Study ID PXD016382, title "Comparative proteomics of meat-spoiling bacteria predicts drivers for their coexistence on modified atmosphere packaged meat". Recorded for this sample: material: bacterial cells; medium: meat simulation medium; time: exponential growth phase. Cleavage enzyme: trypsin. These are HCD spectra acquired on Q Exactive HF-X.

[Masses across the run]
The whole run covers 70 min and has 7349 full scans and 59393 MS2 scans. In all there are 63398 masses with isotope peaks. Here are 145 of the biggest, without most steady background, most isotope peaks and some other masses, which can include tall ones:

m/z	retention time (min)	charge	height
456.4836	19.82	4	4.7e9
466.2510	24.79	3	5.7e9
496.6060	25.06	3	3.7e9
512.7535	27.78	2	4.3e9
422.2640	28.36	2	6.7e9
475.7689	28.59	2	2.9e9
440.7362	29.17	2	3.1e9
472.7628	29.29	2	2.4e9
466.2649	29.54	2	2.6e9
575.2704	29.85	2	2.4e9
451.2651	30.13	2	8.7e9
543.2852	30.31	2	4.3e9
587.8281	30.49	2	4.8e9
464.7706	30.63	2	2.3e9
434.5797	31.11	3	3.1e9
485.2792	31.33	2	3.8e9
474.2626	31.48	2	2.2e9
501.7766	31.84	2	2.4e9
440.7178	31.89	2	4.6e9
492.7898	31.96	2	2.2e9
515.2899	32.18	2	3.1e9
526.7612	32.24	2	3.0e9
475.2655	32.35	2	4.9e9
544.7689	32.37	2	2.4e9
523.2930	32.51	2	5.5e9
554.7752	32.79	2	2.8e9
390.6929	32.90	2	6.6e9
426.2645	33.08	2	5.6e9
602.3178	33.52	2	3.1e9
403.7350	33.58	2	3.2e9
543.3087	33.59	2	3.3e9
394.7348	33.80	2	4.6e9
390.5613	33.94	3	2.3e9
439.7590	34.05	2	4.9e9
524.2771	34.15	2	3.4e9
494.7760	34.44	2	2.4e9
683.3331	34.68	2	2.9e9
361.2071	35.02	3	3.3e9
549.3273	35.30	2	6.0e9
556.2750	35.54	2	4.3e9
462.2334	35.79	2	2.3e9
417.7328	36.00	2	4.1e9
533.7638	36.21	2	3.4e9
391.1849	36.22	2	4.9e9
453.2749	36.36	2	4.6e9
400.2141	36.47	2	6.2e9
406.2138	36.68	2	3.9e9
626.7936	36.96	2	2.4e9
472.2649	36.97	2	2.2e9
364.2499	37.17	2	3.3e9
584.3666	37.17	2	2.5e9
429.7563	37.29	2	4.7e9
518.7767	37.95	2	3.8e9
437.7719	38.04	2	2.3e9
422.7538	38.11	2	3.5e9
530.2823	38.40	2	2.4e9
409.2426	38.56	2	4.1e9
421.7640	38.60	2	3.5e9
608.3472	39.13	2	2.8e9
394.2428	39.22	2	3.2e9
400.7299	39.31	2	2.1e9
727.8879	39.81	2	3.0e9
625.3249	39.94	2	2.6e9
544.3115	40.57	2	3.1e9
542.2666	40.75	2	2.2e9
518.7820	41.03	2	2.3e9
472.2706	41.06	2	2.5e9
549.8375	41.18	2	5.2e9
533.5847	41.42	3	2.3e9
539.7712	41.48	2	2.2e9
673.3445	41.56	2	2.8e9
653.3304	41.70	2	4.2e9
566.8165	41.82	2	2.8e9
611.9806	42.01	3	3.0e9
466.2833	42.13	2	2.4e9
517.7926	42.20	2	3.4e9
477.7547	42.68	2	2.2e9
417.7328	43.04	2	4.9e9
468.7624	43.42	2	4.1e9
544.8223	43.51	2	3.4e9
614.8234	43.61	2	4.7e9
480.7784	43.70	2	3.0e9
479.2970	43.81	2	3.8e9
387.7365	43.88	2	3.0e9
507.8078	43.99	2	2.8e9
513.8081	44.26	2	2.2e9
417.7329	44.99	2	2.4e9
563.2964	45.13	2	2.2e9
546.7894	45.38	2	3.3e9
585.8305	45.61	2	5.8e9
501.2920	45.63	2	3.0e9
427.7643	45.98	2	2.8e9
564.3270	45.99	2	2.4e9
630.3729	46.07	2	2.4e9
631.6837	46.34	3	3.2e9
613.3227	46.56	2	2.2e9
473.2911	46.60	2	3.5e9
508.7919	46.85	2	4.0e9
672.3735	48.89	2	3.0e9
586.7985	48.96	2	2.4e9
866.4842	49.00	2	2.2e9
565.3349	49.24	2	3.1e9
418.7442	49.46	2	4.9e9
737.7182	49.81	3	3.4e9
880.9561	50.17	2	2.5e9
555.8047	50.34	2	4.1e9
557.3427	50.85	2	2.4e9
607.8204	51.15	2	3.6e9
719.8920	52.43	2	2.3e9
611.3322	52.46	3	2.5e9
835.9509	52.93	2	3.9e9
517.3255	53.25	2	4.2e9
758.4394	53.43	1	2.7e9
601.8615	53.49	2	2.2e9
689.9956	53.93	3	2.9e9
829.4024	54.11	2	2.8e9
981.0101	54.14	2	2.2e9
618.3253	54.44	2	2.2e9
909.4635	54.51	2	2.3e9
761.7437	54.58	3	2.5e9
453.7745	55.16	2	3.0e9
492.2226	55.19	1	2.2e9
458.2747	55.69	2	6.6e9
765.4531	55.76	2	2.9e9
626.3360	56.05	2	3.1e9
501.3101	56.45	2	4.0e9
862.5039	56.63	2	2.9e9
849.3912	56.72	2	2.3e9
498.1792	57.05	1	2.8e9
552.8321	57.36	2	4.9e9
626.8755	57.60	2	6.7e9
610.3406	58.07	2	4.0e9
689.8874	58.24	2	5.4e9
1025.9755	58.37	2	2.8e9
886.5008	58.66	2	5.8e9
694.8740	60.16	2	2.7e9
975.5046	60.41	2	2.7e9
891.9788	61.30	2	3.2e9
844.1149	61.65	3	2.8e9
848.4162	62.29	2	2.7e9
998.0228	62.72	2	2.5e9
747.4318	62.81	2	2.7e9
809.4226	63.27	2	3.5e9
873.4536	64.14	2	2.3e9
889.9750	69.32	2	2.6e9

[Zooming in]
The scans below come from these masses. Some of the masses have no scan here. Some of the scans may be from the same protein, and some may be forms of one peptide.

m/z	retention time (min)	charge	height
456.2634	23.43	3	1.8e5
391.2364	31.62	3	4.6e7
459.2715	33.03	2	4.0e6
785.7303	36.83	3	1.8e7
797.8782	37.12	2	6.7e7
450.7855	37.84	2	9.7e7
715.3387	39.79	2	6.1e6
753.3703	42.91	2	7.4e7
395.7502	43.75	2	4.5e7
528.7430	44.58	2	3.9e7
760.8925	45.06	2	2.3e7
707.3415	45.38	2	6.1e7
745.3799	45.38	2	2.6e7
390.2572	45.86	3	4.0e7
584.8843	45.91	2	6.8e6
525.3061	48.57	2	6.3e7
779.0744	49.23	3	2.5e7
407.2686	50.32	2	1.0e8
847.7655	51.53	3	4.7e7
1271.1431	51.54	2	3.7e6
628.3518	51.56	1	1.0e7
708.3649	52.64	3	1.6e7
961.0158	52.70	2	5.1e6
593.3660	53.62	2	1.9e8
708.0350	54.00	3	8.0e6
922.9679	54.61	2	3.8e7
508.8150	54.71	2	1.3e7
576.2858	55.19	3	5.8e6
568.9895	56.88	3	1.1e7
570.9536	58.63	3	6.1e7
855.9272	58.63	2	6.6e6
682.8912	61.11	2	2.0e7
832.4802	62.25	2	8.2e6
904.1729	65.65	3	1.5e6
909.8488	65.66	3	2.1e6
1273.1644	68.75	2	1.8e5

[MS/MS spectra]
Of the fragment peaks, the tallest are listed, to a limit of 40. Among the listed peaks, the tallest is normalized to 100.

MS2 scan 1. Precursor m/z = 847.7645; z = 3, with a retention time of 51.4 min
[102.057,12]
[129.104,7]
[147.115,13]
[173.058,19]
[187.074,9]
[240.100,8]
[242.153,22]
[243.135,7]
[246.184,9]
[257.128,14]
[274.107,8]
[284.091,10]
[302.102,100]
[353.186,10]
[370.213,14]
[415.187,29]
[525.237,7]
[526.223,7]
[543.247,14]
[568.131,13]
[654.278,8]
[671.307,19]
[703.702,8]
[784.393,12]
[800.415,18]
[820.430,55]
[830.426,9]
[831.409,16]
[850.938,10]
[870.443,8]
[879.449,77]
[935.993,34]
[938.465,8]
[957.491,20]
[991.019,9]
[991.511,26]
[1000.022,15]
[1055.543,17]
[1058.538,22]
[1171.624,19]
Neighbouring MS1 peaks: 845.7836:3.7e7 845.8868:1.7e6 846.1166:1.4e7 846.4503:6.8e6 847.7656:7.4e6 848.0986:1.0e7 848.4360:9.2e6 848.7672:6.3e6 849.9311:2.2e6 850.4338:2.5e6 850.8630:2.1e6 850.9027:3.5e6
Peak assignments:
- 302.102: b3
- 879.449: y16++
- 820.430: y7
- 935.993: y17++
- 415.187: b4
- 991.511: y18-NH3++
- 1058.538: y9
- 242.153: internal-LQ
- 957.491: y8
- 1171.624: y10
- 173.058: b2
- 671.307: b6
- 800.415: y14++
- 1055.543: y19-NH3++
- 1000.022: y18++
- 370.213: internal-LQQ
- 543.247: b5
- 257.128: internal-QQ
- 147.115: y1
- 784.393: b7
- 102.057: imm E
- 850.938: y15++
- 353.186: y6-H2O++
- 284.091: b3-H2O
- 991.019: y18-H2O++
- 187.074: internal-GE
- 246.184: y2
- 274.107: a3
- 870.443: y16-H2O++
- 654.278: b6-NH3
- 129.104: y1-H2O
- 243.135: internal-EL
- 525.237: b5-H2O
- 526.223: b5-NH3
Peptide call: DGELQQIGTGEEILTHPANEYVK
Confidence: near certain
Source protein: Quaternary amine transport ATP-binding protein (C122C_1104, A0A9Q3SZT3)

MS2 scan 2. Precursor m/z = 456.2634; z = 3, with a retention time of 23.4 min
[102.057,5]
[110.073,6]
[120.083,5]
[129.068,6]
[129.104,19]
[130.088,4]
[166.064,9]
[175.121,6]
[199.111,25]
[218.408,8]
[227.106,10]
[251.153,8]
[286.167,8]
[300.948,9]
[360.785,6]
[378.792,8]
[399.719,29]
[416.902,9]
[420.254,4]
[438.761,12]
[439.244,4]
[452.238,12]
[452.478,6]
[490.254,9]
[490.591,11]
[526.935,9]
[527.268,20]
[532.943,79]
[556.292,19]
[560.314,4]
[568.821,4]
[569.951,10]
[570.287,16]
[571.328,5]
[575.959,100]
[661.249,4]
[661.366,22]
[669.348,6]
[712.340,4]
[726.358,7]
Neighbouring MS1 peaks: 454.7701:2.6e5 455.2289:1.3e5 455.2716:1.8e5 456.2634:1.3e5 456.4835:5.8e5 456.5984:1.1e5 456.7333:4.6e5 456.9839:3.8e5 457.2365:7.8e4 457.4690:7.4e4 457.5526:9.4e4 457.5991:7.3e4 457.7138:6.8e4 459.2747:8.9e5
Peak assignments: nothing assigned
Peptide call: none found

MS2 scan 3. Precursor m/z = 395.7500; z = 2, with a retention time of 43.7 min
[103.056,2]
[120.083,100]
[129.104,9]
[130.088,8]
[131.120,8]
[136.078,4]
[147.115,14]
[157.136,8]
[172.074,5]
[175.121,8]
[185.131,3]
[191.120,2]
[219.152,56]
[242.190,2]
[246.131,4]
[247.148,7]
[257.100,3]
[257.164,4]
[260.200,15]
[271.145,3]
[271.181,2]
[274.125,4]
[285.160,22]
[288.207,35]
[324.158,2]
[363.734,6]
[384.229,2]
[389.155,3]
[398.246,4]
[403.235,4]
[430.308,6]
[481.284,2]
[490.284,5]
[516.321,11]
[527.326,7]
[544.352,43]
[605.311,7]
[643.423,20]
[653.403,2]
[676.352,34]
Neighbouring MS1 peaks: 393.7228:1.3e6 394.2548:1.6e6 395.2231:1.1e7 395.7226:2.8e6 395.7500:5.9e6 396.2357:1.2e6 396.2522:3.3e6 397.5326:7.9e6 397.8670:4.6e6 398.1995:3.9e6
Peak assignments:
- 120.083: imm F
- 219.152: a2
- 544.352: y5
- 285.160: internal-NGL
- 643.423: y6
- 260.200: y2
- 147.115: y1
- 129.104: y1-H2O
- 130.088: y1-NH3
- 247.148: b2
- 527.326: y5-NH3
- 430.308: y4
- 172.074: internal-NG
- 398.246: internal-NGLL
- 271.145: internal-VNG
- 242.190: y2-H2O
- 384.229: internal-VNGL
Peptide call: FVNGLLK
Confidence: near certain
Source protein: Transcription antitermination protein NusB (nusB, A0A9Q3SU86)

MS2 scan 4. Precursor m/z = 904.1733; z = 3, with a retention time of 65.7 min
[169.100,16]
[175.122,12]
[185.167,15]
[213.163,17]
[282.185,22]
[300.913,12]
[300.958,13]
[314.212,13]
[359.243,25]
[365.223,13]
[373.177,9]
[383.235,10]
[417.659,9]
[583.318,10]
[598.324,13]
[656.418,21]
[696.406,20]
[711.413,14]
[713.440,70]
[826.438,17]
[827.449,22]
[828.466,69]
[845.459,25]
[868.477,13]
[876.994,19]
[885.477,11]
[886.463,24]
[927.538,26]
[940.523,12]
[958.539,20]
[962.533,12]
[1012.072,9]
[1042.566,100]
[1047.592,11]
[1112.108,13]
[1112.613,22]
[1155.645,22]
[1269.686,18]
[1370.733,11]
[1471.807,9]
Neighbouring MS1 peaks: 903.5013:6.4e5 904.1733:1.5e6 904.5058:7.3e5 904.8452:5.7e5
Peak assignments:
- 1042.566: y10
- 713.440: y7
- 828.466: y8
- 927.538: y9
- 359.243: y3
- 845.459: b8
- 1155.645: y11
- 827.449: b8-H2O
- 282.185: internal-IPA
- 656.418: y6
- 958.539: b9
- 696.406: b7-H2O
- 876.994: y17++
- 1269.686: y12
- 213.163: b2
- 169.100: internal-PA
- 185.167: a2
- 598.324: internal-PALTTN
- 868.477: y17-NH3++
- 314.212: b3
- 175.122: y1
- 940.523: b9-H2O
- 1370.733: y13
- 583.318: b6-H2O
- 383.235: internal-PALT
- 1471.807: y14
Peptide call: VLTAESIMIPALTTNIDVDGPTVALR
Confidence: near certain
Source protein: Quaternary amine transport ATP-binding protein (C122C_1104, A0A9Q3SZT3)

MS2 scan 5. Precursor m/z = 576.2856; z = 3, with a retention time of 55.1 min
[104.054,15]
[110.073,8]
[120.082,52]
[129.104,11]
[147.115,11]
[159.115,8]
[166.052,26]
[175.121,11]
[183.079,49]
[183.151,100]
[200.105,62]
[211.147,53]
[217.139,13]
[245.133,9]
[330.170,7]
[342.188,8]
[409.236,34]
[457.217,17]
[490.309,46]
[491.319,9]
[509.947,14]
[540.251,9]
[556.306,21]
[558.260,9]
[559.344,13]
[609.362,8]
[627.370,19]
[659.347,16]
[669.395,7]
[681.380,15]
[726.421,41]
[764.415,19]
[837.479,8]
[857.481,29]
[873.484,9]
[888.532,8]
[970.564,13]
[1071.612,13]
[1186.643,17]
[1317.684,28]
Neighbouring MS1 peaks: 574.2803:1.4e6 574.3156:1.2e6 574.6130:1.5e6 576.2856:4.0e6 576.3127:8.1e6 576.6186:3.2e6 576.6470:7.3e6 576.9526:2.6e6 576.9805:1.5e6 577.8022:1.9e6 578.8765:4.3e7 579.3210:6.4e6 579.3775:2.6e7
Peak assignments:
- 120.082: imm F
- 409.236: y3
- 556.306: y4
- 104.054: imm M
- 175.121: y1
- 873.484: y7
- 110.073: imm H
- 669.395: y5
Peptide call: MSM(ox)VFQNFGLFPHR
Confidence: likely
Runners-up: M(ox)SMVFQNFGLFPHR [long shot]
These differ only in where the modification sits.
Source protein: Quaternary amine transport ATP-binding protein (C122C_1104, A0A9Q3SZT3)
Further peaks fit a co-eluting peptide: AQPIMDTIMVHPFVK [z=3] - y1 147.115, b2 200.105, y4 490.309, y5 627.370, y7 857.481, y8 970.564, y9 1071.612, y10 1186.643, y11 1317.684

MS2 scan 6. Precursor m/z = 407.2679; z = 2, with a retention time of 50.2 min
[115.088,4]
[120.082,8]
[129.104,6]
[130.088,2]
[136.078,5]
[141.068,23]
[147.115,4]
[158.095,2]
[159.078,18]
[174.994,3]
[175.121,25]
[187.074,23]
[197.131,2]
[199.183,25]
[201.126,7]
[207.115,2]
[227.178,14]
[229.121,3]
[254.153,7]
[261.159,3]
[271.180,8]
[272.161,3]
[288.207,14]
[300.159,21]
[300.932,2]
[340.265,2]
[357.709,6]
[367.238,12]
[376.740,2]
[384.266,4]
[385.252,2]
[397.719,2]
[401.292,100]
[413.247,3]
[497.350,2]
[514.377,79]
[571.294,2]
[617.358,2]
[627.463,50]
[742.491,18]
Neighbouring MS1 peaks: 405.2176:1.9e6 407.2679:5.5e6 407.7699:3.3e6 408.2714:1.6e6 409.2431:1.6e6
Peak assignments:
- 401.292: y3
- 514.377: y4
- 627.463: y5
- 199.183: internal-LI-CO
- 175.121: y1
- 187.074: b2
- 300.159: b3
- 159.078: a2
- 742.491: y6
- 288.207: y2
- 227.178: internal-LI
- 271.180: y2-NH3
- 201.126: internal-DL-CO
- 384.266: y3-NH3
- 229.121: internal-DL
- 272.161: a3
- 413.247: b4
- 158.095: y1-NH3
- 340.265: internal-LII
- 497.350: y4-NH3
- 385.252: a4
Peptide call: ADLIILR
Confidence: near certain
Source protein: Transcription antitermination protein NusB (nusB, A0A9Q3SU86)

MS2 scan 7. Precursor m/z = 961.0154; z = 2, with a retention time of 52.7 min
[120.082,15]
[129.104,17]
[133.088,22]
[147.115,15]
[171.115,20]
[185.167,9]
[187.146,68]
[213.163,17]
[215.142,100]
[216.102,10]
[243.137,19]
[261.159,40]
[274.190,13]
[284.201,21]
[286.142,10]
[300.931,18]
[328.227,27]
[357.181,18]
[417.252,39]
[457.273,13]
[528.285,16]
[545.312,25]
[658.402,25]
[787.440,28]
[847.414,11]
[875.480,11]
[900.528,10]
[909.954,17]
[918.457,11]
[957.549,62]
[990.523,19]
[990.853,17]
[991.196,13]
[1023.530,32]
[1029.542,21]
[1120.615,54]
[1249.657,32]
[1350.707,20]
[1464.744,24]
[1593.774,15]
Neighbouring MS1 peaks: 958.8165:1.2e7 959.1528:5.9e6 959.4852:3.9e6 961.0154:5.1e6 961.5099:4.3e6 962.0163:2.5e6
Peak assignments:
- 215.142: b2
- 187.146: a2
- 957.549: y9
- 1120.615: y10
- 261.159: y2
- 417.252: y4
- 1249.657: y11
- 787.440: y7
- 328.227: b3
- 545.312: y5
- 658.402: y6
- 1464.744: y13
- 171.115: internal-GL
- 1350.707: y12
- 243.137: internal-LE
- 357.181: internal-LEN
- 129.104: y1-H2O
- 528.285: y5-NH3
- 147.115: y1
- 457.273: b4
- 900.528: y8
- 216.102: internal-NT
Peptide call: TLLENTEYGLEIQGVNK
Confidence: near certain
Source protein: Quaternary amine transport ATP-binding protein (C122C_1104, A0A9Q3SZT3)

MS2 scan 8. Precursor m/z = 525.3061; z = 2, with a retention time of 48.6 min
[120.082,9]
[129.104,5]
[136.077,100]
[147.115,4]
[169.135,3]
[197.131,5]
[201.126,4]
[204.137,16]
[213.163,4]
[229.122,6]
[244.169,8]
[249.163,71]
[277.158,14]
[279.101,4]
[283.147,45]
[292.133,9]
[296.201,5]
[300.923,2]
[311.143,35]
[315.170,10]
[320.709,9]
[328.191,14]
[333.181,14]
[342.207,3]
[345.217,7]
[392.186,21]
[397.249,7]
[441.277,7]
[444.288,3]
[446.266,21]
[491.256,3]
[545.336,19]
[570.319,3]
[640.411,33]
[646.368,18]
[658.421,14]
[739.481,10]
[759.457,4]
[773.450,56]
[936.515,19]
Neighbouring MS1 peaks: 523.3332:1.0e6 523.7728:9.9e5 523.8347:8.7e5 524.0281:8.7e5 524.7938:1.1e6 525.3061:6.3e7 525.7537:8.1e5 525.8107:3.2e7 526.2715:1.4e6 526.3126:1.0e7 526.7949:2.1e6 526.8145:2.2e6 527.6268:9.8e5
Peak assignments:
- 136.077: imm Y
- 249.163: a2
- 773.450: y7
- 640.411: y6-H2O
- 446.266: y4
- 392.186: b3
- 936.515: y8
- 545.336: y5
- 204.137: y2
- 658.421: y6
- 277.158: b2
- 333.181: y3
- 328.191: internal-DIV
- 315.170: y3-H2O
- 320.709: y6-H2O++
- 441.277: internal-DIVL
- 229.122: internal-DI
- 129.104: y1-H2O
- 213.163: internal-IV
- 201.126: internal-DI-CO
- 147.115: y1
- 279.101: internal-YD
- 342.207: internal-VLE
- 491.256: internal-YDIV
Peptide call: LYDIVLEGK
Confidence: near certain
Source protein: Transcription antitermination protein NusB (nusB, A0A9Q3SU86)

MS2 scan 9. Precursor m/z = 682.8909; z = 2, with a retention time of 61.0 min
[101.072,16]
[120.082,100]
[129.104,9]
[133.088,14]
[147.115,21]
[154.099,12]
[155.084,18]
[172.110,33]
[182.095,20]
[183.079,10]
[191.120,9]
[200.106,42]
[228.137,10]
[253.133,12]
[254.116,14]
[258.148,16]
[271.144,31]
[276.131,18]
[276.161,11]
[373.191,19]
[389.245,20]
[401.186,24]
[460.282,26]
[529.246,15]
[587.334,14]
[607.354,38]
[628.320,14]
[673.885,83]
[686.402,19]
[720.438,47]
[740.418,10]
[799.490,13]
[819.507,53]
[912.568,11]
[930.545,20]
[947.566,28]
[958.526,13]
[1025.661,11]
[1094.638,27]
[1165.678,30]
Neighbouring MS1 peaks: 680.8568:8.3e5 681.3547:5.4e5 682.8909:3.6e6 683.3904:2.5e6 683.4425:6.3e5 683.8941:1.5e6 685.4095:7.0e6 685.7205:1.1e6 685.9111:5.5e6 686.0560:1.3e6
Peak assignments:
- 120.082: imm F
- 673.885: precursor-H2O++
- 819.507: y7
- 720.438: y6
- 200.106: b2
- 607.354: y5
- 172.110: a2
- 271.144: b3
- 1165.678: y10
- 947.566: y8
- 1094.638: y9
- 460.282: y4
- 401.186: b4-NH3
- 147.115: y1
- 930.545: y8-NH3
- 182.095: b2-H2O
- 389.245: y3
- 258.148: y2-H2O
- 101.072: a1
- 529.246: b5-NH3
- 628.320: b6-NH3
- 254.116: b3-NH3
- 958.526: b9-H2O
- 253.133: b3-H2O
- 276.161: y2
- 183.079: b2-NH3
- 740.418: b7-H2O
- 228.137: internal-QV
- 129.104: y1-H2O
Peptide call: QAAFQVLFALEK
Confidence: near certain
Source protein: Transcription antitermination protein NusB (nusB, A0A9Q3SU86)

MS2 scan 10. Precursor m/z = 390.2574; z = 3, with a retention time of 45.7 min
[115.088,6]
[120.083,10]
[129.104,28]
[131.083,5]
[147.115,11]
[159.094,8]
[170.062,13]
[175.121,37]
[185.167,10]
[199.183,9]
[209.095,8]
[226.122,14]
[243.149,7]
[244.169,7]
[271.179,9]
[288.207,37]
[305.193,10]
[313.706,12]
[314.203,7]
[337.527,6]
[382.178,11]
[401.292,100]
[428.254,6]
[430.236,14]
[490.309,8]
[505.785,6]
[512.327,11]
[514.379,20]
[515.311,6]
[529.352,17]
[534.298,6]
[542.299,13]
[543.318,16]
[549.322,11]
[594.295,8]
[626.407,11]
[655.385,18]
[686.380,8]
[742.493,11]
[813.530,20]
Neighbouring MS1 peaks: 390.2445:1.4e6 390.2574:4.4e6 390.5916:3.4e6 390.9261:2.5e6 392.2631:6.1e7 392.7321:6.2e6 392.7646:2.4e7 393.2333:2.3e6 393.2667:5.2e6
Compared with scan 6, the neutral mass is about 355.23 Da heavier. Recurring here: scan 6's y1, y2, y3, y4 and y6. Shifted by that mass: scan 6's b2 to 542.299 (b5 here), b3 to 655.385 (b6 here).
Peak assignments:
- 401.292: y3
- 175.121: y1
- 288.207: y2
- 514.379: y4
- 813.530: y7
- 655.385: b6
- 542.299: b5
- 742.493: y6
- 271.179: y2-NH3
- 243.149: internal-NK
- 428.254: internal-KADL
Peptide call: INKADLIILR
Confidence: near certain
Source protein: Transcription antitermination protein NusB (nusB, A0A9Q3SU86)

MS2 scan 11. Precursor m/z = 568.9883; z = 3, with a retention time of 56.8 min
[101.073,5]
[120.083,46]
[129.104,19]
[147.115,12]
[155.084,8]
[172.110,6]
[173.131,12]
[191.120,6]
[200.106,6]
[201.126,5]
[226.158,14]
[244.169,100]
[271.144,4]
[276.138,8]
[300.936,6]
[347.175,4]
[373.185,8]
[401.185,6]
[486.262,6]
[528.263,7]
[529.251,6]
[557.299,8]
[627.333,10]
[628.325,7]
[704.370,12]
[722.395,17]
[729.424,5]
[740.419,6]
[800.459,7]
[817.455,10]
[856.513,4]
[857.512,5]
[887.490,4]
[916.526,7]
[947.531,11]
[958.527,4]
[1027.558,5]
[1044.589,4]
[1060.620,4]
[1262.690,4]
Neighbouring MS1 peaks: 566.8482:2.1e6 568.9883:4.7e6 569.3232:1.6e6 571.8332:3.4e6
Compared with scan 9, the neutral mass is about 340.18 Da heavier. Recurring here: that scan's b2, b3 and y1. Shifted by that mass: that scan's y3 to 729.424 (y6 here), y4 to 800.459 (y7 here), y5 to 947.531 (y8 here), y6 to 1060.620 (y9 here).
Peak assignments:
- 244.169: y2
- 120.083: imm F
- 129.104: y1-H2O
- 722.395: b13-H2O++
- 226.158: y2-H2O
- 147.115: y1
- 947.531: y8
- 627.333: b6-H2O
- 276.138: internal-FQ
- 528.263: b5-H2O
- 800.459: y7
- 200.106: b2
- 740.419: b7-H2O
- 172.110: a2
- 486.262: internal-LEKD
- 401.185: b4-NH3
- 529.251: b5-NH3
- 729.424: y6
- 101.073: a1
- 1060.620: y9
- 347.175: internal-AFQ
- 958.527: b9-H2O
- 887.490: b8-H2O
- 271.144: b3
Peptide call: QAAFQVLFALEKDPK
Confidence: near certain
Source protein: Transcription antitermination protein NusB (nusB, A0A9Q3SU86)

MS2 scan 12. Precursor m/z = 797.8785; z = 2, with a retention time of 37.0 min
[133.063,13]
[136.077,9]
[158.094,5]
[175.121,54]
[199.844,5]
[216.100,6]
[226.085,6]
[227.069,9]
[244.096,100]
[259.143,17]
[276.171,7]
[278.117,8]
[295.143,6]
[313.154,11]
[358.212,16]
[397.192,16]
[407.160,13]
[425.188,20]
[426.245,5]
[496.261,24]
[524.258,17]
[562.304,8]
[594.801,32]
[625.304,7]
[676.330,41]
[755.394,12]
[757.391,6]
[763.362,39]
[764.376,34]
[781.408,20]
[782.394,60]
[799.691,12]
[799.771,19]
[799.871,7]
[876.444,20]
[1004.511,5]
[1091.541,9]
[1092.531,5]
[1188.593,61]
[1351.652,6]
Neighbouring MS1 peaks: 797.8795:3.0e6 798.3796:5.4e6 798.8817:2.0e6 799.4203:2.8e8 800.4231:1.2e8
Peak assignments:
- 244.096: b2
- 1188.593: y11
- 175.121: y1
- 676.330: y6
- 763.362: y7
- 594.801: y11++
- 876.444: y8
- 407.160: b3
- 313.154: internal-PSQ
- 227.069: b2-NH3
- 1091.541: y10
- 136.077: imm Y
- 1351.652: y12
- 226.085: b2-H2O
- 216.100: a2
- 295.143: internal-PSQ-H2O
- 158.094: y1-NH3
- 1004.511: y9
Peptide call: DQYPSQLSGGMQQR
Confidence: near certain
Source protein: Quaternary amine transport ATP-binding protein (C122C_1104, A0A9Q3SZT3)

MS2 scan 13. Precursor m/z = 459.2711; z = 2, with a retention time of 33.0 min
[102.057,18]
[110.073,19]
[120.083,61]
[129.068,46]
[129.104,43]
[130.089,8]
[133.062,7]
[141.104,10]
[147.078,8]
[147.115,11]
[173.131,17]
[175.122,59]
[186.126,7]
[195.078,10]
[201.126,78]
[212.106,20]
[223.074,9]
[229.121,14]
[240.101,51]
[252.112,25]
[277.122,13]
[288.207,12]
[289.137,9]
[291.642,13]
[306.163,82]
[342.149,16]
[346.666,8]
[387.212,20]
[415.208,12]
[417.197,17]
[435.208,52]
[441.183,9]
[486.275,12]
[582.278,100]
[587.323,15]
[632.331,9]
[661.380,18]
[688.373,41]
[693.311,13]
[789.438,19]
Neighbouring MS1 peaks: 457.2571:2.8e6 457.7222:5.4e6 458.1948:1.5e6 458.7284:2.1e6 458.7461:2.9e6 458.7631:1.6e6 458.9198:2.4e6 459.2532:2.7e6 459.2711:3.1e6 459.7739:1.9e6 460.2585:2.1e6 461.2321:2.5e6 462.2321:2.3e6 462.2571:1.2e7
Peak assignments:
- 175.122: y1
- 789.438: y6
- 661.380: y5
- 288.207: y2
Peptide call: KQMLEIR
Confidence: very likely
Source protein: Quaternary amine transport ATP-binding protein (C122C_1104, A0A9Q3SZT3)

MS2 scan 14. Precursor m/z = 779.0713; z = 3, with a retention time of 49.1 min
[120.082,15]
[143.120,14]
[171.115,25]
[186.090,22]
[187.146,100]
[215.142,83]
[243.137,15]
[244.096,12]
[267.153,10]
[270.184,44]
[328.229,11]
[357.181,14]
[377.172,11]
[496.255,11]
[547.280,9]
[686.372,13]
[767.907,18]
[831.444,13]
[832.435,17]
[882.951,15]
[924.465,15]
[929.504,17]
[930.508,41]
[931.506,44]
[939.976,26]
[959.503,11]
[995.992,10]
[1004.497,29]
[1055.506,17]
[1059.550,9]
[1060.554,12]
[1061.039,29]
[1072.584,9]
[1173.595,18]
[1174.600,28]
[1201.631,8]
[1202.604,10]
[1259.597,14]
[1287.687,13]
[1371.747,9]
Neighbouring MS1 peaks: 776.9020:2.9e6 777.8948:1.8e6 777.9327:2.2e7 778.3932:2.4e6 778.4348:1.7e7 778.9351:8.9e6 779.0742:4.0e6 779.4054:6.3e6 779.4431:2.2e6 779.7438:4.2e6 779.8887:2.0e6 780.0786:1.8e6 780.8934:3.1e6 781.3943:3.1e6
Relative to scan 7, this peptide measures about 414.18 Da heavier. Shared peaks include that scan's b2 and b3. Moved by the same mass: scan 7's y4 to 831.444 (y7 here), y5 to 959.503 (y8 here), y6 to 1072.584 (y9 here), y7 to 1201.631 (y10 here), y9 to 1371.747 (y12 here).
Peak assignments:
- 187.146: a2
- 215.142: b2
- 1004.497: y17++
- 1061.039: y18++
- 939.976: y16++
- 186.090: internal-QG
- 767.907: y13++
- 832.435: y14++
- 243.137: internal-LE
- 882.951: y15++
- 357.181: internal-LEN
- 831.444: y7
- 686.372: y12++
- 244.096: internal-EN
- 959.503: y8
- 328.229: b3
- 995.992: y17-NH3++
- 1072.584: y9
- 1371.747: y12
- 1201.631: y10
Peptide call: TLLENTEYGLEIQGVNKEER
Confidence: near certain
Source protein: Quaternary amine transport ATP-binding protein (C122C_1104, A0A9Q3SZT3)
Further peaks fit a co-eluting peptide: GIVLNEPSVVAVDDK [z=2] - b2 171.115, b3 270.184, y3 377.172, y5 547.280, y9 929.504

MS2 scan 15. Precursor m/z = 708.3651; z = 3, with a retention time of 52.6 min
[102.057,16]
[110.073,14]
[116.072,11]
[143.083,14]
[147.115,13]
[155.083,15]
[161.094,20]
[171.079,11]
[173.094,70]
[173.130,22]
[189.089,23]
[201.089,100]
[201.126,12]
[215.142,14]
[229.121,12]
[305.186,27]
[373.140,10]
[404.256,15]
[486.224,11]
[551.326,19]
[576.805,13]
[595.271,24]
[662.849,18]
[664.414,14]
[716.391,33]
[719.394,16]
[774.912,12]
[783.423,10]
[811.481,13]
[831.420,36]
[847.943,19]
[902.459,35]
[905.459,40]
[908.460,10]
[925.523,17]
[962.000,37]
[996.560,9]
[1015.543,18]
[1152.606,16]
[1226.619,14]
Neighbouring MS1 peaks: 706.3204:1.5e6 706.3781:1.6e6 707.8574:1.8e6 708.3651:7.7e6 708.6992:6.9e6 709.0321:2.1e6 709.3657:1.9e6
Peak assignments:
- 201.089: b2
- 173.094: a2
- 905.459: y16++
- 962.000: y17++
- 831.420: y7
- 902.459: y8
- 716.391: y6
- 847.943: y15++
- 1015.543: y9
- 662.849: y12++
- 102.057: imm E
- 719.394: y13++
- 1152.606: y10
- 110.073: imm H
- 215.142: internal-IT
- 576.805: y10++
- 201.126: internal-LD-CO
- 774.912: y14-NH3++
- 229.121: internal-LD
- 486.224: internal-LDEQ
- 373.140: internal-DEQ
- 783.423: y14++
Peptide call: AELDEQITAHLAN(deam)GWAINR
Confidence: near certain
Source protein: Transcription antitermination protein NusB (nusB, A0A9Q3SU86)

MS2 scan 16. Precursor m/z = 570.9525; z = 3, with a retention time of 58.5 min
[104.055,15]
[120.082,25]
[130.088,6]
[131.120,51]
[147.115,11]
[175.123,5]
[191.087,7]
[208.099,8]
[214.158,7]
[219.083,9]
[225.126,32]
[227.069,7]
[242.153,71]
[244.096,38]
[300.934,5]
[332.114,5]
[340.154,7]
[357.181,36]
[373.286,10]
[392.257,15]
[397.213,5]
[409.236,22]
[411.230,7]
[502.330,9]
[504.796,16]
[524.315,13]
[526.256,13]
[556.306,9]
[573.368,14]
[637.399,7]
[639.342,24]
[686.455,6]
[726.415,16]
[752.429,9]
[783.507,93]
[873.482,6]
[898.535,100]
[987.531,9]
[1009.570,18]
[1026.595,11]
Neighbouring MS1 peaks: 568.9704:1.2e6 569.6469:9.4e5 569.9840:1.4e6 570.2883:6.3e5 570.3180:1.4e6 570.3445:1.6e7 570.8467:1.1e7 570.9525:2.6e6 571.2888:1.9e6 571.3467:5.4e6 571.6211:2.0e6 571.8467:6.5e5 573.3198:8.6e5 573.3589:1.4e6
Peak assignments:
- 120.082: imm F
- 409.236: y3
- 726.415: y6
- 104.055: imm M
- 556.306: y4
- 219.083: b2
- 987.531: y8
- 191.087: a2
- 873.482: y7
- 332.114: b3-H2O
- 175.123: y1
Peptide call: MSMVFQNFGLFPHR
Confidence: very likely
Source protein: Quaternary amine transport ATP-binding protein (C122C_1104, A0A9Q3SZT3)
Further peaks fit a co-eluting peptide: IQDPLAELIK [z=2] - y1 147.115, b2 242.153, b3 357.181, y3 373.286, y4 502.330, y5 573.368, y6 686.455, y7 783.507, y8 898.535, y9 1026.595

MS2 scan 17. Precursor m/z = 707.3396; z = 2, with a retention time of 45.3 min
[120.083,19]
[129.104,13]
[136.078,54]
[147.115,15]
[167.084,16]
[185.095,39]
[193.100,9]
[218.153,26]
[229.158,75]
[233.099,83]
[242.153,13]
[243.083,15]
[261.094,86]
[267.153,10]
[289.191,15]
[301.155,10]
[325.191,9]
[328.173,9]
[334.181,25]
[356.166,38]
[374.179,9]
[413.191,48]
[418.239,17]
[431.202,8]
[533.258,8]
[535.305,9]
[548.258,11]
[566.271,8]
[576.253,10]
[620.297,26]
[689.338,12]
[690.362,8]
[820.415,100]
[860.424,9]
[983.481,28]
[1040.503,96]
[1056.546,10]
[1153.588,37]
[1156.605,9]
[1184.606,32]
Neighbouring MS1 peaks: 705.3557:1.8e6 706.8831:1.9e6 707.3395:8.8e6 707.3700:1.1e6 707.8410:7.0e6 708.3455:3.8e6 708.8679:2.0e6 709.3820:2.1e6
Peak assignments:
- 820.415: y8
- 1040.503: y10
- 261.094: b2
- 233.099: a2
- 136.078: imm Y
- 413.191: b4-H2O
- 356.166: b3-H2O
- 1153.588: y11
- 983.481: y9
- 620.297: y6
- 218.153: y2
- 334.181: internal-LGY
- 418.239: y4
- 147.115: y1
- 289.191: y3
- 243.083: b2-H2O
- 129.104: y1-H2O
- 689.338: b6-H2O
- 576.253: b5-H2O
- 374.179: b3
- 533.258: y5
- 431.202: b4
Peptide call: EMLGYLSSDEAAK
Confidence: near certain
Source protein: Quaternary amine transport ATP-binding protein (C122C_1104, A0A9Q3SZT3)

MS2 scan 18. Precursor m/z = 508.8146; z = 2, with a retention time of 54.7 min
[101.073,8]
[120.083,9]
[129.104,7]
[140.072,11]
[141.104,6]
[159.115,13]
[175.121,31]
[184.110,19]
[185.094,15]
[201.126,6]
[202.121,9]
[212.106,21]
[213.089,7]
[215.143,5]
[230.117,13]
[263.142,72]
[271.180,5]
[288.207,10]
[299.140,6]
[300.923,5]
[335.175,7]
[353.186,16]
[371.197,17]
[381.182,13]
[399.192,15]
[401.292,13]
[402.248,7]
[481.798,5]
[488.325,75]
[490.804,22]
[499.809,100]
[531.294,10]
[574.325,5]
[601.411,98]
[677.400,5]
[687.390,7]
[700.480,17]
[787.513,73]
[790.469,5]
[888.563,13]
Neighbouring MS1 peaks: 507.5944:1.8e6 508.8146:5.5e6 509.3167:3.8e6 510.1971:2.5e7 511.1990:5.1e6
Peak assignments:
- 499.809: precursor-H2O++
- 601.411: y5
- 488.325: y4
- 787.513: y7
- 175.121: y1
- 212.106: b2-H2O
- 700.480: y6
- 399.192: b4-NH3
- 401.292: y3
- 888.563: y8
- 230.117: b2
- 288.207: y2
- 202.121: a2
- 101.073: a1
- 213.089: b2-NH3
- 299.140: b3-H2O
- 201.126: internal-LS
- 271.180: y2-NH3
Peptide call: QTSVLSLLR
Confidence: near certain
Source protein: Phosphatidylglycerol lysyltransferase (mprF, A0A9Q3XVN9)

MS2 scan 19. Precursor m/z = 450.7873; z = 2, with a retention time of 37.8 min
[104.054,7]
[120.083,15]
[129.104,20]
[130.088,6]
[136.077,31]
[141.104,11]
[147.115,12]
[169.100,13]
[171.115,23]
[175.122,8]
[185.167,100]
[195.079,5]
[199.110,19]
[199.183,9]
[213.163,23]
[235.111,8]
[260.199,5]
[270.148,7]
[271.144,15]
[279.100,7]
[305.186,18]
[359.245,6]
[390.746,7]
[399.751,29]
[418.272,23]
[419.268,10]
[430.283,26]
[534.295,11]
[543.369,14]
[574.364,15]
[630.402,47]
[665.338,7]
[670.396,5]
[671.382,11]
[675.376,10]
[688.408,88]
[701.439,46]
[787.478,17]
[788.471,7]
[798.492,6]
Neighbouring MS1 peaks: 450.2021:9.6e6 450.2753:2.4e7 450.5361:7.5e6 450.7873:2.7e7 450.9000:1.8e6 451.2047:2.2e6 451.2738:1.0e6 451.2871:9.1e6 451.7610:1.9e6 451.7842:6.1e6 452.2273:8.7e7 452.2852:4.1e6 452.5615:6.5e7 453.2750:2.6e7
Peak assignments:
- 185.167: a2
- 688.408: y7
- 418.272: y4
- 213.163: b2
- 171.115: internal-LG
- 129.104: y1-H2O
- 305.186: y3
- 787.478: y8
- 574.364: y6
- 271.144: internal-VNG
- 147.115: y1
- 671.382: y7-NH3
- 130.088: y1-NH3
- 670.396: y7-H2O
Peptide call: LVNGVLGTK
Confidence: near certain
Source protein: Transcription antitermination protein NusB (nusB, A0A9Q3SU86)

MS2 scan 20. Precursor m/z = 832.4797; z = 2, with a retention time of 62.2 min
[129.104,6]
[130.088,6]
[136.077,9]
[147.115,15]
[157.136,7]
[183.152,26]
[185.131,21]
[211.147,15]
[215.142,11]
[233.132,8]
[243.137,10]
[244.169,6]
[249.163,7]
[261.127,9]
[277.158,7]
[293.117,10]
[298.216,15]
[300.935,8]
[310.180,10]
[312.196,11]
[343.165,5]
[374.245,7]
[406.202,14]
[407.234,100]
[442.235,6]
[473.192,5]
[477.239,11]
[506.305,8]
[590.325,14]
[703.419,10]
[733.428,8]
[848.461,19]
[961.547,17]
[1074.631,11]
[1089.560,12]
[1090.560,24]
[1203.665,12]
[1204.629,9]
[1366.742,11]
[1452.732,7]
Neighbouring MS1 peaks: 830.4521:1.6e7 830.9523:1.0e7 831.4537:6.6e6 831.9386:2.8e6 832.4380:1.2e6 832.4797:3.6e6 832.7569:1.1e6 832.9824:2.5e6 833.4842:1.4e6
Peak assignments:
- 407.234: y3
- 185.131: b2
- 848.461: y7
- 961.547: y8
- 298.216: b3
- 147.115: y1
- 406.202: internal-IYE
- 590.325: b5
- 1366.742: y11
- 215.142: internal-EL-CO
- 1074.631: y9
- 477.239: internal-AIYE
- 293.117: internal-YE
- 310.180: y2
- 243.137: internal-EL
- 261.127: internal-PY
- 136.077: imm Y
- 233.132: internal-PY-CO
- 506.305: y4
- 733.428: y6
- 249.163: internal-IY-CO
- 277.158: internal-IY
- 157.136: a2
- 129.104: y1-H2O
- 130.088: y1-NH3
- 442.235: internal-N(deam)NLV
- 343.165: internal-LN(deam)N
Peptide call: LAIYELLN(deam)NLVPYK
Confidence: very likely
Runners-up: LAIYELLNN(deam)LVPYK [long shot]
These differ only in where the modification sits.
Source protein: Transcription antitermination protein NusB (nusB, A0A9Q3SU86)

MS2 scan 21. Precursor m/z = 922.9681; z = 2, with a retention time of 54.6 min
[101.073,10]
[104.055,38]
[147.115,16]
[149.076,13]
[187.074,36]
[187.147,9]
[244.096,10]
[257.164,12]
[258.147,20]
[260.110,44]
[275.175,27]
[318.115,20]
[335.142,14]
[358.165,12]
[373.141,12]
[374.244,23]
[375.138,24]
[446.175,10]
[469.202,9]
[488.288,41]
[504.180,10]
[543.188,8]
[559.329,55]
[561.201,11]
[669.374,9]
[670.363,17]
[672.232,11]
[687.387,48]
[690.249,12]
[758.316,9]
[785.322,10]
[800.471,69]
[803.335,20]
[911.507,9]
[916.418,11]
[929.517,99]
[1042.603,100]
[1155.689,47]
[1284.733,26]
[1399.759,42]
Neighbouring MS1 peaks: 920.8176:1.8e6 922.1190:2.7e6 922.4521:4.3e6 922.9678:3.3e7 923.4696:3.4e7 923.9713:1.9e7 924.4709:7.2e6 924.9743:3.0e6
Peak assignments:
- 1042.603: y9
- 929.517: y8
- 800.471: y7
- 559.329: y5
- 687.387: y6
- 1155.689: y10
- 260.110: internal-MQ
- 1399.759: y12
- 488.288: y4
- 104.055: imm M
- 187.074: b2
- 275.175: y2
- 1284.733: y11
- 375.138: internal-MQD
- 374.244: y3
- 258.147: y2-NH3
- 318.115: b3
- 803.335: b7
- 670.363: y6-NH3
- 147.115: y1
- 690.249: b6
- 358.165: internal-DEL
- 257.164: y2-H2O
- 373.141: internal-QDE
- 561.201: b5
- 916.418: b8
- 672.232: b6-H2O
- 244.096: internal-QD
- 785.322: b7-H2O
- 504.180: internal-EMQD
- 446.175: b4
- 101.073: imm Q
- 911.507: y8-H2O
- 543.188: b5-H2O
Peptide call: GEMQDELLELQANVQK
Confidence: near certain
Source protein: Quaternary amine transport ATP-binding protein (C122C_1104, A0A9Q3SZT3)

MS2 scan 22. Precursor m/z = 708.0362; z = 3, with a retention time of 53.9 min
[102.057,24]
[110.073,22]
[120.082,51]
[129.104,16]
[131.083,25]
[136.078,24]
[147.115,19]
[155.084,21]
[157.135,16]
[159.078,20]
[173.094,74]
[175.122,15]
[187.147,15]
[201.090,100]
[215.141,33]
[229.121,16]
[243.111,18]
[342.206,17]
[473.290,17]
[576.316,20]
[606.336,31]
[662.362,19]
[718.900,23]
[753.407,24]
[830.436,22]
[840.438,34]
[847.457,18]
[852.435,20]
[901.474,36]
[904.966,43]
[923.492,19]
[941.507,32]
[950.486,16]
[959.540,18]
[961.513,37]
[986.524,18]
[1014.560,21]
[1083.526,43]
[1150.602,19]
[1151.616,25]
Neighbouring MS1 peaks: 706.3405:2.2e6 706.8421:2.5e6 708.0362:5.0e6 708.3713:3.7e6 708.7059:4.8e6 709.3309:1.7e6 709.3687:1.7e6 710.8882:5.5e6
Compared with scan 15, this peptide measures about 0.99 Da lighter. Shared peaks include that scan's b2. Moved by the same mass, divided by the ion's charge: scan 15's y7 to 830.436, y8 to 901.474, y9 to 1014.560, y10 to 1151.616, y10++ to 576.316.
Peak assignments:
- 201.090: b2
- 173.094: a2
- 904.966: y16++
- 961.513: y17++
- 901.474: y8
- 215.141: internal-IT
- 1151.616: y10
- 102.057: imm E
- 718.900: y13++
- 830.436: y7
- 110.073: imm H
- 1014.560: y9
- 576.316: y10++
- 662.362: y12++
- 847.457: y15++
- 243.111: internal-ANG
- 473.290: y4
- 229.121: internal-LD
- 187.147: internal-IT-CO
- 175.122: y1
Peptide call: AELDEQITAHLANGWAINR
Confidence: near certain
Source protein: Transcription antitermination protein NusB (nusB, A0A9Q3SU86)

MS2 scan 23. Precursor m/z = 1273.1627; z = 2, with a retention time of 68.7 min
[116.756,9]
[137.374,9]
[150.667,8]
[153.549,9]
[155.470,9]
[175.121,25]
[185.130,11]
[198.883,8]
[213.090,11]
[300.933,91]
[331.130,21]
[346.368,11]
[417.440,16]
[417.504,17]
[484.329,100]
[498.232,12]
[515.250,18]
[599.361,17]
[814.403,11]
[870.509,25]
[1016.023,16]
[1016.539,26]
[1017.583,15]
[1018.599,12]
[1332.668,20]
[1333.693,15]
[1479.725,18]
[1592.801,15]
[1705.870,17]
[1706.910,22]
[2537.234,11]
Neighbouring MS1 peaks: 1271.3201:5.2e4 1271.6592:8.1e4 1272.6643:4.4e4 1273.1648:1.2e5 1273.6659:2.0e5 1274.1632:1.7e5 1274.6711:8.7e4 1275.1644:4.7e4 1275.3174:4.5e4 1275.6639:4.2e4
Peak assignments:
- 484.329: y4
- 870.509: y8
- 175.121: y1
- 331.130: internal-TND
- 1332.668: y12
- 515.250: b5
- 1479.725: y13
- 1705.870: y15
- 599.361: y5
- 1016.023: y18++
- 1017.583: y9
- 1592.801: y14
- 498.232: b5-NH3
- 185.130: b2
- 213.090: internal-DP
Peptide call: ALTNDPDILLM(ox)DEAFSALDPLVR
Confidence: near certain
Source protein: Quaternary amine transport ATP-binding protein (C122C_1104, A0A9Q3SZT3)

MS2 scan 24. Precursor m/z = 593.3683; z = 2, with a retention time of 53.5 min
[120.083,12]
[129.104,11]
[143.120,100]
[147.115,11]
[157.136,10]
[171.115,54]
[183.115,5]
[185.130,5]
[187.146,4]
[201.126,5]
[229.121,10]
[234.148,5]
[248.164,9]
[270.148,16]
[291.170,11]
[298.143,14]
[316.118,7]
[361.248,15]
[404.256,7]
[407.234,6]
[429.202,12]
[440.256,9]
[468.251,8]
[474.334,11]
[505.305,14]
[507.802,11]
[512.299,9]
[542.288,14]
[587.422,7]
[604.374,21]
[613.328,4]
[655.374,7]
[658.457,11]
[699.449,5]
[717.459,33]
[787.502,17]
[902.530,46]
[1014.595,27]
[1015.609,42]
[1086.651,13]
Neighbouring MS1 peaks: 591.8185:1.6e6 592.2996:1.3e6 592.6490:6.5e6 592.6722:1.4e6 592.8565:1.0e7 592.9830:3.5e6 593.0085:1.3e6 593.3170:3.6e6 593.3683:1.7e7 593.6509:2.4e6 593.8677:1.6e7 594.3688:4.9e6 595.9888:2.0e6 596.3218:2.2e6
Peak assignments:
- 143.120: a2
- 171.115: b2
- 902.530: y8
- 1015.609: y9
- 787.502: y7
- 361.248: y3
- 1086.651: y10
- 429.202: internal-AIDE
- 658.457: y6
- 474.334: y4
- 129.104: y1-H2O
- 147.115: y1
- 229.121: internal-ID
- 157.136: internal-AI-CO
- 248.164: y2
- 587.422: y5
- 316.118: internal-DEA
- 201.126: internal-ID-CO
- 185.130: internal-AI
Peptide call: VAIDEALILTK
Confidence: near certain
Source protein: Transcription antitermination protein NusB (nusB, A0A9Q3SU86)

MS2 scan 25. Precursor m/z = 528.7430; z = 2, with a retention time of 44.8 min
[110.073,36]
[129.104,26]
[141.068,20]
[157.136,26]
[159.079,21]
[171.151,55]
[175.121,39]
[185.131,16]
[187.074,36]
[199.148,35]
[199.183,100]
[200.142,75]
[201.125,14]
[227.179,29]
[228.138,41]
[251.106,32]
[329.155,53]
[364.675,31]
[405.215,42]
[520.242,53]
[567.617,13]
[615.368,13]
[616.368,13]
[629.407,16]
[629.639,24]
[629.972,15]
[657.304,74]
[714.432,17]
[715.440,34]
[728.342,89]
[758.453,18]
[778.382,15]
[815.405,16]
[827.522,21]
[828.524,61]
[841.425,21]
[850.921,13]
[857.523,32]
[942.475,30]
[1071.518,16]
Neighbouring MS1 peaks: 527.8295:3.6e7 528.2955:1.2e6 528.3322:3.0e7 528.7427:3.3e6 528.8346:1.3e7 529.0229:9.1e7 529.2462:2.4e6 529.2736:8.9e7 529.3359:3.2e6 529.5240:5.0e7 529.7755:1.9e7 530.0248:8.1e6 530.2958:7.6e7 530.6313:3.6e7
Peak assignments:
- 175.121: y1
- 251.106: a2
- 778.382: y6
Peptide call: DYDDYLPR
Confidence: very likely
Source protein: Transcription antitermination protein NusB (nusB, A0A9Q3SU86)

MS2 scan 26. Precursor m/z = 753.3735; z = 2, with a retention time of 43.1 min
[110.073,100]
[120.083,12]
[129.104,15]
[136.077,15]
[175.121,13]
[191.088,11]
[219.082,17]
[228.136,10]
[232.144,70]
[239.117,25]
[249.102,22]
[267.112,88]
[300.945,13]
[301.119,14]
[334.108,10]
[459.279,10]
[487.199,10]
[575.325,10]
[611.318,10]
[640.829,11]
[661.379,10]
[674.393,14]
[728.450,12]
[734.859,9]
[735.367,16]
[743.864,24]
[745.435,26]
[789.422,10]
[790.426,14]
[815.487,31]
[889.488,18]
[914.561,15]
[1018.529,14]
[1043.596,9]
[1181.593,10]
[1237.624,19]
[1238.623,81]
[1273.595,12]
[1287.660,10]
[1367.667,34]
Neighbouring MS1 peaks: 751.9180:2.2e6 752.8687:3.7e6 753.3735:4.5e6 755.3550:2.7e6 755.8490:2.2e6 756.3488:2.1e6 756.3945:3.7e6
Peak assignments:
- 815.487: y8
- 219.082: b2
- 175.121: y1
- 728.450: y7
- 191.088: a2
- 1287.660: y12
- 334.108: b3
- 1043.596: y10
Peptide call: M(ox)ADEEVSGLVAVNR
Confidence: very likely
Source protein: Quaternary amine transport ATP-binding protein (C122C_1104, A0A9Q3SZT3)

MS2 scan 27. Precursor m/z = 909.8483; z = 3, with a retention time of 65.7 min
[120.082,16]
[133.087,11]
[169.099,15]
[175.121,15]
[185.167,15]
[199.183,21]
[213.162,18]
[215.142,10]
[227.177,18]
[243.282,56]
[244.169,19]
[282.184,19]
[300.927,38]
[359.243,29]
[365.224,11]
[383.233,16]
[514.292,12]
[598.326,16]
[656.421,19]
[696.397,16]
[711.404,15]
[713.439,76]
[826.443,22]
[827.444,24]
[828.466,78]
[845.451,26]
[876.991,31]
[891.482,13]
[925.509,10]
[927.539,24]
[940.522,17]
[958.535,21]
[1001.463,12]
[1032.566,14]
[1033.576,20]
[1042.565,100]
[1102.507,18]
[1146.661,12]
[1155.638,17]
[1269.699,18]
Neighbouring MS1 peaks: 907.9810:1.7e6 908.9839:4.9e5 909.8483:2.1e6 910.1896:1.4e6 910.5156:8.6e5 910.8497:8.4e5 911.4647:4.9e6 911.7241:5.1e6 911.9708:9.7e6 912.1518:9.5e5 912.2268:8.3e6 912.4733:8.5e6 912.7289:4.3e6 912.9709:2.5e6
Peak assignments:
- 1042.565: y10
- 828.466: y8
- 713.439: y7
- 359.243: y3
- 845.451: b8
- 827.444: b8-H2O
- 927.539: y9
- 958.535: b9
- 656.421: y6
- 1269.699: y12
- 213.162: b2
- 1155.638: y11
- 940.522: b9-H2O
- 696.397: b7-H2O
- 175.121: y1
- 185.167: a2
- 514.292: b5
- 215.142: internal-LT
Peptide call: VLTAESIMIP(ox)ALTTNIDVDGPTVALR at M+1
Confidence: toss-up
Runners-up: VLTAESIM(ox)IPALTTNIDVDGPTVALR at M+1 [long shot]
These differ only in where the modification sits.
Source protein: Quaternary amine transport ATP-binding protein (C122C_1104, A0A9Q3SZT3)

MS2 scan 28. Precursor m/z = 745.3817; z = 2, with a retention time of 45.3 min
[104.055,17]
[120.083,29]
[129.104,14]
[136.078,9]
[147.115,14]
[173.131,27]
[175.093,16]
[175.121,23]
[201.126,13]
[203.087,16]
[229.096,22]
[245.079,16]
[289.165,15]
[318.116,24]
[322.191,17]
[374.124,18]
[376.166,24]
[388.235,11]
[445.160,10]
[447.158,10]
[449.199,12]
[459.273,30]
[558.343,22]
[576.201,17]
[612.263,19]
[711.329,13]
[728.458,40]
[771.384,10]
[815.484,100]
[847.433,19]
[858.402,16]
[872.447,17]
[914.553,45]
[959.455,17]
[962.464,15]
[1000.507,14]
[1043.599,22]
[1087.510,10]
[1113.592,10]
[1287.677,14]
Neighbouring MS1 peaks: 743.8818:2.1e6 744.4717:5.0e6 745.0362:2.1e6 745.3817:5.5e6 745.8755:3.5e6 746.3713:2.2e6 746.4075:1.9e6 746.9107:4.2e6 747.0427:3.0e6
Compared with scan 26, this peptide measures about 15.98 Da lighter. The peaks in common include scan 26's y1, y8, y10 and y12. Moved by the same mass: that scan's b3 to 318.116.
Peak assignments:
- 815.484: y8
- 914.553: y9
- 459.273: y4
- 318.116: b3
- 175.121: y1
- 558.343: y5
- 1043.599: y10
- 374.124: internal-DEE
- 576.201: b5
- 104.055: imm M
- 203.087: b2
- 245.079: internal-DE
- 175.093: a2
- 289.165: y2
- 1287.677: y12
- 388.235: y3
- 447.158: b4
- 445.160: internal-ADEE
Peptide call: MADEEVSGLVAVNR
Confidence: near certain
Source protein: Quaternary amine transport ATP-binding protein (C122C_1104, A0A9Q3SZT3)

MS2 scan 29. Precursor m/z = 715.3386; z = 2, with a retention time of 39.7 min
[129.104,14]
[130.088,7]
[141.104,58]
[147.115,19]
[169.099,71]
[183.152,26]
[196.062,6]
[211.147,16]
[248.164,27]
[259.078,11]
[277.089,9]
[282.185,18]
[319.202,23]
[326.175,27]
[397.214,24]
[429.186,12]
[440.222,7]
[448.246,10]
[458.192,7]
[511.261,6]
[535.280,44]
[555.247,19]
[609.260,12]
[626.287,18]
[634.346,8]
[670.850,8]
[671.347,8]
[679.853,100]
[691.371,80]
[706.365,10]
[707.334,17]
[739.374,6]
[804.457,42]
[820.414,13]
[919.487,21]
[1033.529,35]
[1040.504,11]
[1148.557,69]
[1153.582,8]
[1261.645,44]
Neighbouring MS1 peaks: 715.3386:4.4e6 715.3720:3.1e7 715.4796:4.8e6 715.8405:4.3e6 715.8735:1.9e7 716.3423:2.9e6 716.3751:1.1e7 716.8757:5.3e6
Against scan 17, this peptide measures about 16.00 Da heavier. Recurring here: that scan's y1, y8, y10 and y11. Shifted by that mass: scan 17's b2 to 277.089.
Peak assignments:
- 326.175: b3-CH4SO
- 147.115: y1
- 707.334: y7
- 129.104: y1-H2O
- 820.414: y8
- 429.186: b4-H2O
- 1040.504: y10
- 259.078: b2-H2O
- 277.089: b2
- 1153.582: y11
- 130.088: y1-NH3
Peptide call: EM(ox)LGYLSSDEAAK
Confidence: very likely
Source protein: Quaternary amine transport ATP-binding protein (C122C_1104, A0A9Q3SZT3)
Further peaks fit a co-eluting peptide: APLDNDIGVSEATK [z=2] - b2 169.099, y2 248.164, b3 282.185, y3 319.202, b4 397.214, y4 448.246, b5 511.261, y5 535.280, b6 626.287, y6 634.346, y7 691.371, b7 739.374, y8 804.457, y9 919.487, y10 1033.529, y11 1148.557, y12 1261.645

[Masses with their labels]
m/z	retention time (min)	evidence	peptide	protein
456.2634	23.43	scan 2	not assigned	-
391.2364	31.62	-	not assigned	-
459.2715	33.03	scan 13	KQMLEIR	Quaternary amine transport ATP-binding protein (A0A9Q3SZT3)
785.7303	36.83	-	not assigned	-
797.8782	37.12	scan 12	DQYPSQLSGGMQQR	Quaternary amine transport ATP-binding protein (A0A9Q3SZT3)
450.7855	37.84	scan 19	LVNGVLGTK	nusB
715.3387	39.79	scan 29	EM(ox)LGYLSSDEAAK	Quaternary amine transport ATP-binding protein (A0A9Q3SZT3)
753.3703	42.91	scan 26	M(ox)ADEEVSGLVAVNR	Quaternary amine transport ATP-binding protein (A0A9Q3SZT3)
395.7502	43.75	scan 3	FVNGLLK	nusB
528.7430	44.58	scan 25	DYDDYLPR	nusB
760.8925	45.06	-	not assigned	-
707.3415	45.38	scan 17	EMLGYLSSDEAAK	Quaternary amine transport ATP-binding protein (A0A9Q3SZT3)
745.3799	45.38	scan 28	MADEEVSGLVAVNR	Quaternary amine transport ATP-binding protein (A0A9Q3SZT3)
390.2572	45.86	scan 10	INKADLIILR	nusB
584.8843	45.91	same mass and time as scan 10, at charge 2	INKADLIILR	nusB
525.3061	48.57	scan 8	LYDIVLEGK	nusB
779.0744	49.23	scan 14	TLLENTEYGLEIQGVNKEER	Quaternary amine transport ATP-binding protein (A0A9Q3SZT3)
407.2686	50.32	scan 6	ADLIILR	nusB
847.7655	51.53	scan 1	DGELQQIGTGEEILTHPANEYVK	Quaternary amine transport ATP-binding protein (A0A9Q3SZT3)
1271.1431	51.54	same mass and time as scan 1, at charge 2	DGELQQIGTGEEILTHPANEYVK	Quaternary amine transport ATP-binding protein (A0A9Q3SZT3)
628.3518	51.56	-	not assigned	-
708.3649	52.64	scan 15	AELDEQITAHLAN(deam)GWAINR	nusB
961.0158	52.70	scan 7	TLLENTEYGLEIQGVNK	Quaternary amine transport ATP-binding protein (A0A9Q3SZT3)
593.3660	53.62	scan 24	VAIDEALILTK	nusB
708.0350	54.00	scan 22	AELDEQITAHLANGWAINR	nusB
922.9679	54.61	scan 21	GEMQDELLELQANVQK	Quaternary amine transport ATP-binding protein (A0A9Q3SZT3)
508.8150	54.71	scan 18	QTSVLSLLR	mprF
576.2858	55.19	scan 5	MSM(ox)VFQNFGLFPHR (site uncertain)	Quaternary amine transport ATP-binding protein (A0A9Q3SZT3)
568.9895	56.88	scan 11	QAAFQVLFALEKDPK	nusB
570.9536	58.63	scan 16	MSMVFQNFGLFPHR	Quaternary amine transport ATP-binding protein (A0A9Q3SZT3)
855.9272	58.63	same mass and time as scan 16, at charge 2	MSMVFQNFGLFPHR	Quaternary amine transport ATP-binding protein (A0A9Q3SZT3)
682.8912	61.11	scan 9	QAAFQVLFALEK	nusB
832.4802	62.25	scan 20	LAIYELLN(deam)NLVPYK (site uncertain)	nusB
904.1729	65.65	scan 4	VLTAESIMIPALTTNIDVDGPTVALR	Quaternary amine transport ATP-binding protein (A0A9Q3SZT3)
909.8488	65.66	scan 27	VLTAESIMIP(ox)ALTTNIDVDGPTVALR at M+1 (site uncertain)	Quaternary amine transport ATP-binding protein (A0A9Q3SZT3)
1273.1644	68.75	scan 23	ALTNDPDILLM(ox)DEAFSALDPLVR	Quaternary amine transport ATP-binding protein (A0A9Q3SZT3)

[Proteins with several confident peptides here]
- Scans 1, 4, 5, 7, 12, 13, 14, 16, 17, 21, 23, 26, 27, 28 and 29: 11 peptides of Quaternary amine transport ATP-binding protein (C122C_1104, A0A9Q3SZT3). These scans cover residues 97-103, 107-140, 158-171, 177-215, 239-261, 272-297, 299-312 and 315-327 of its 397 residues.
- Scans 3, 6, 8, 9, 10, 11, 15, 19, 20, 22, 24 and 25: 11 peptides of Transcription antitermination protein NusB (nusB, A0A9Q3SU86). These scans cover residues 11-25, 32-111 and 121-127 of its 138 residues.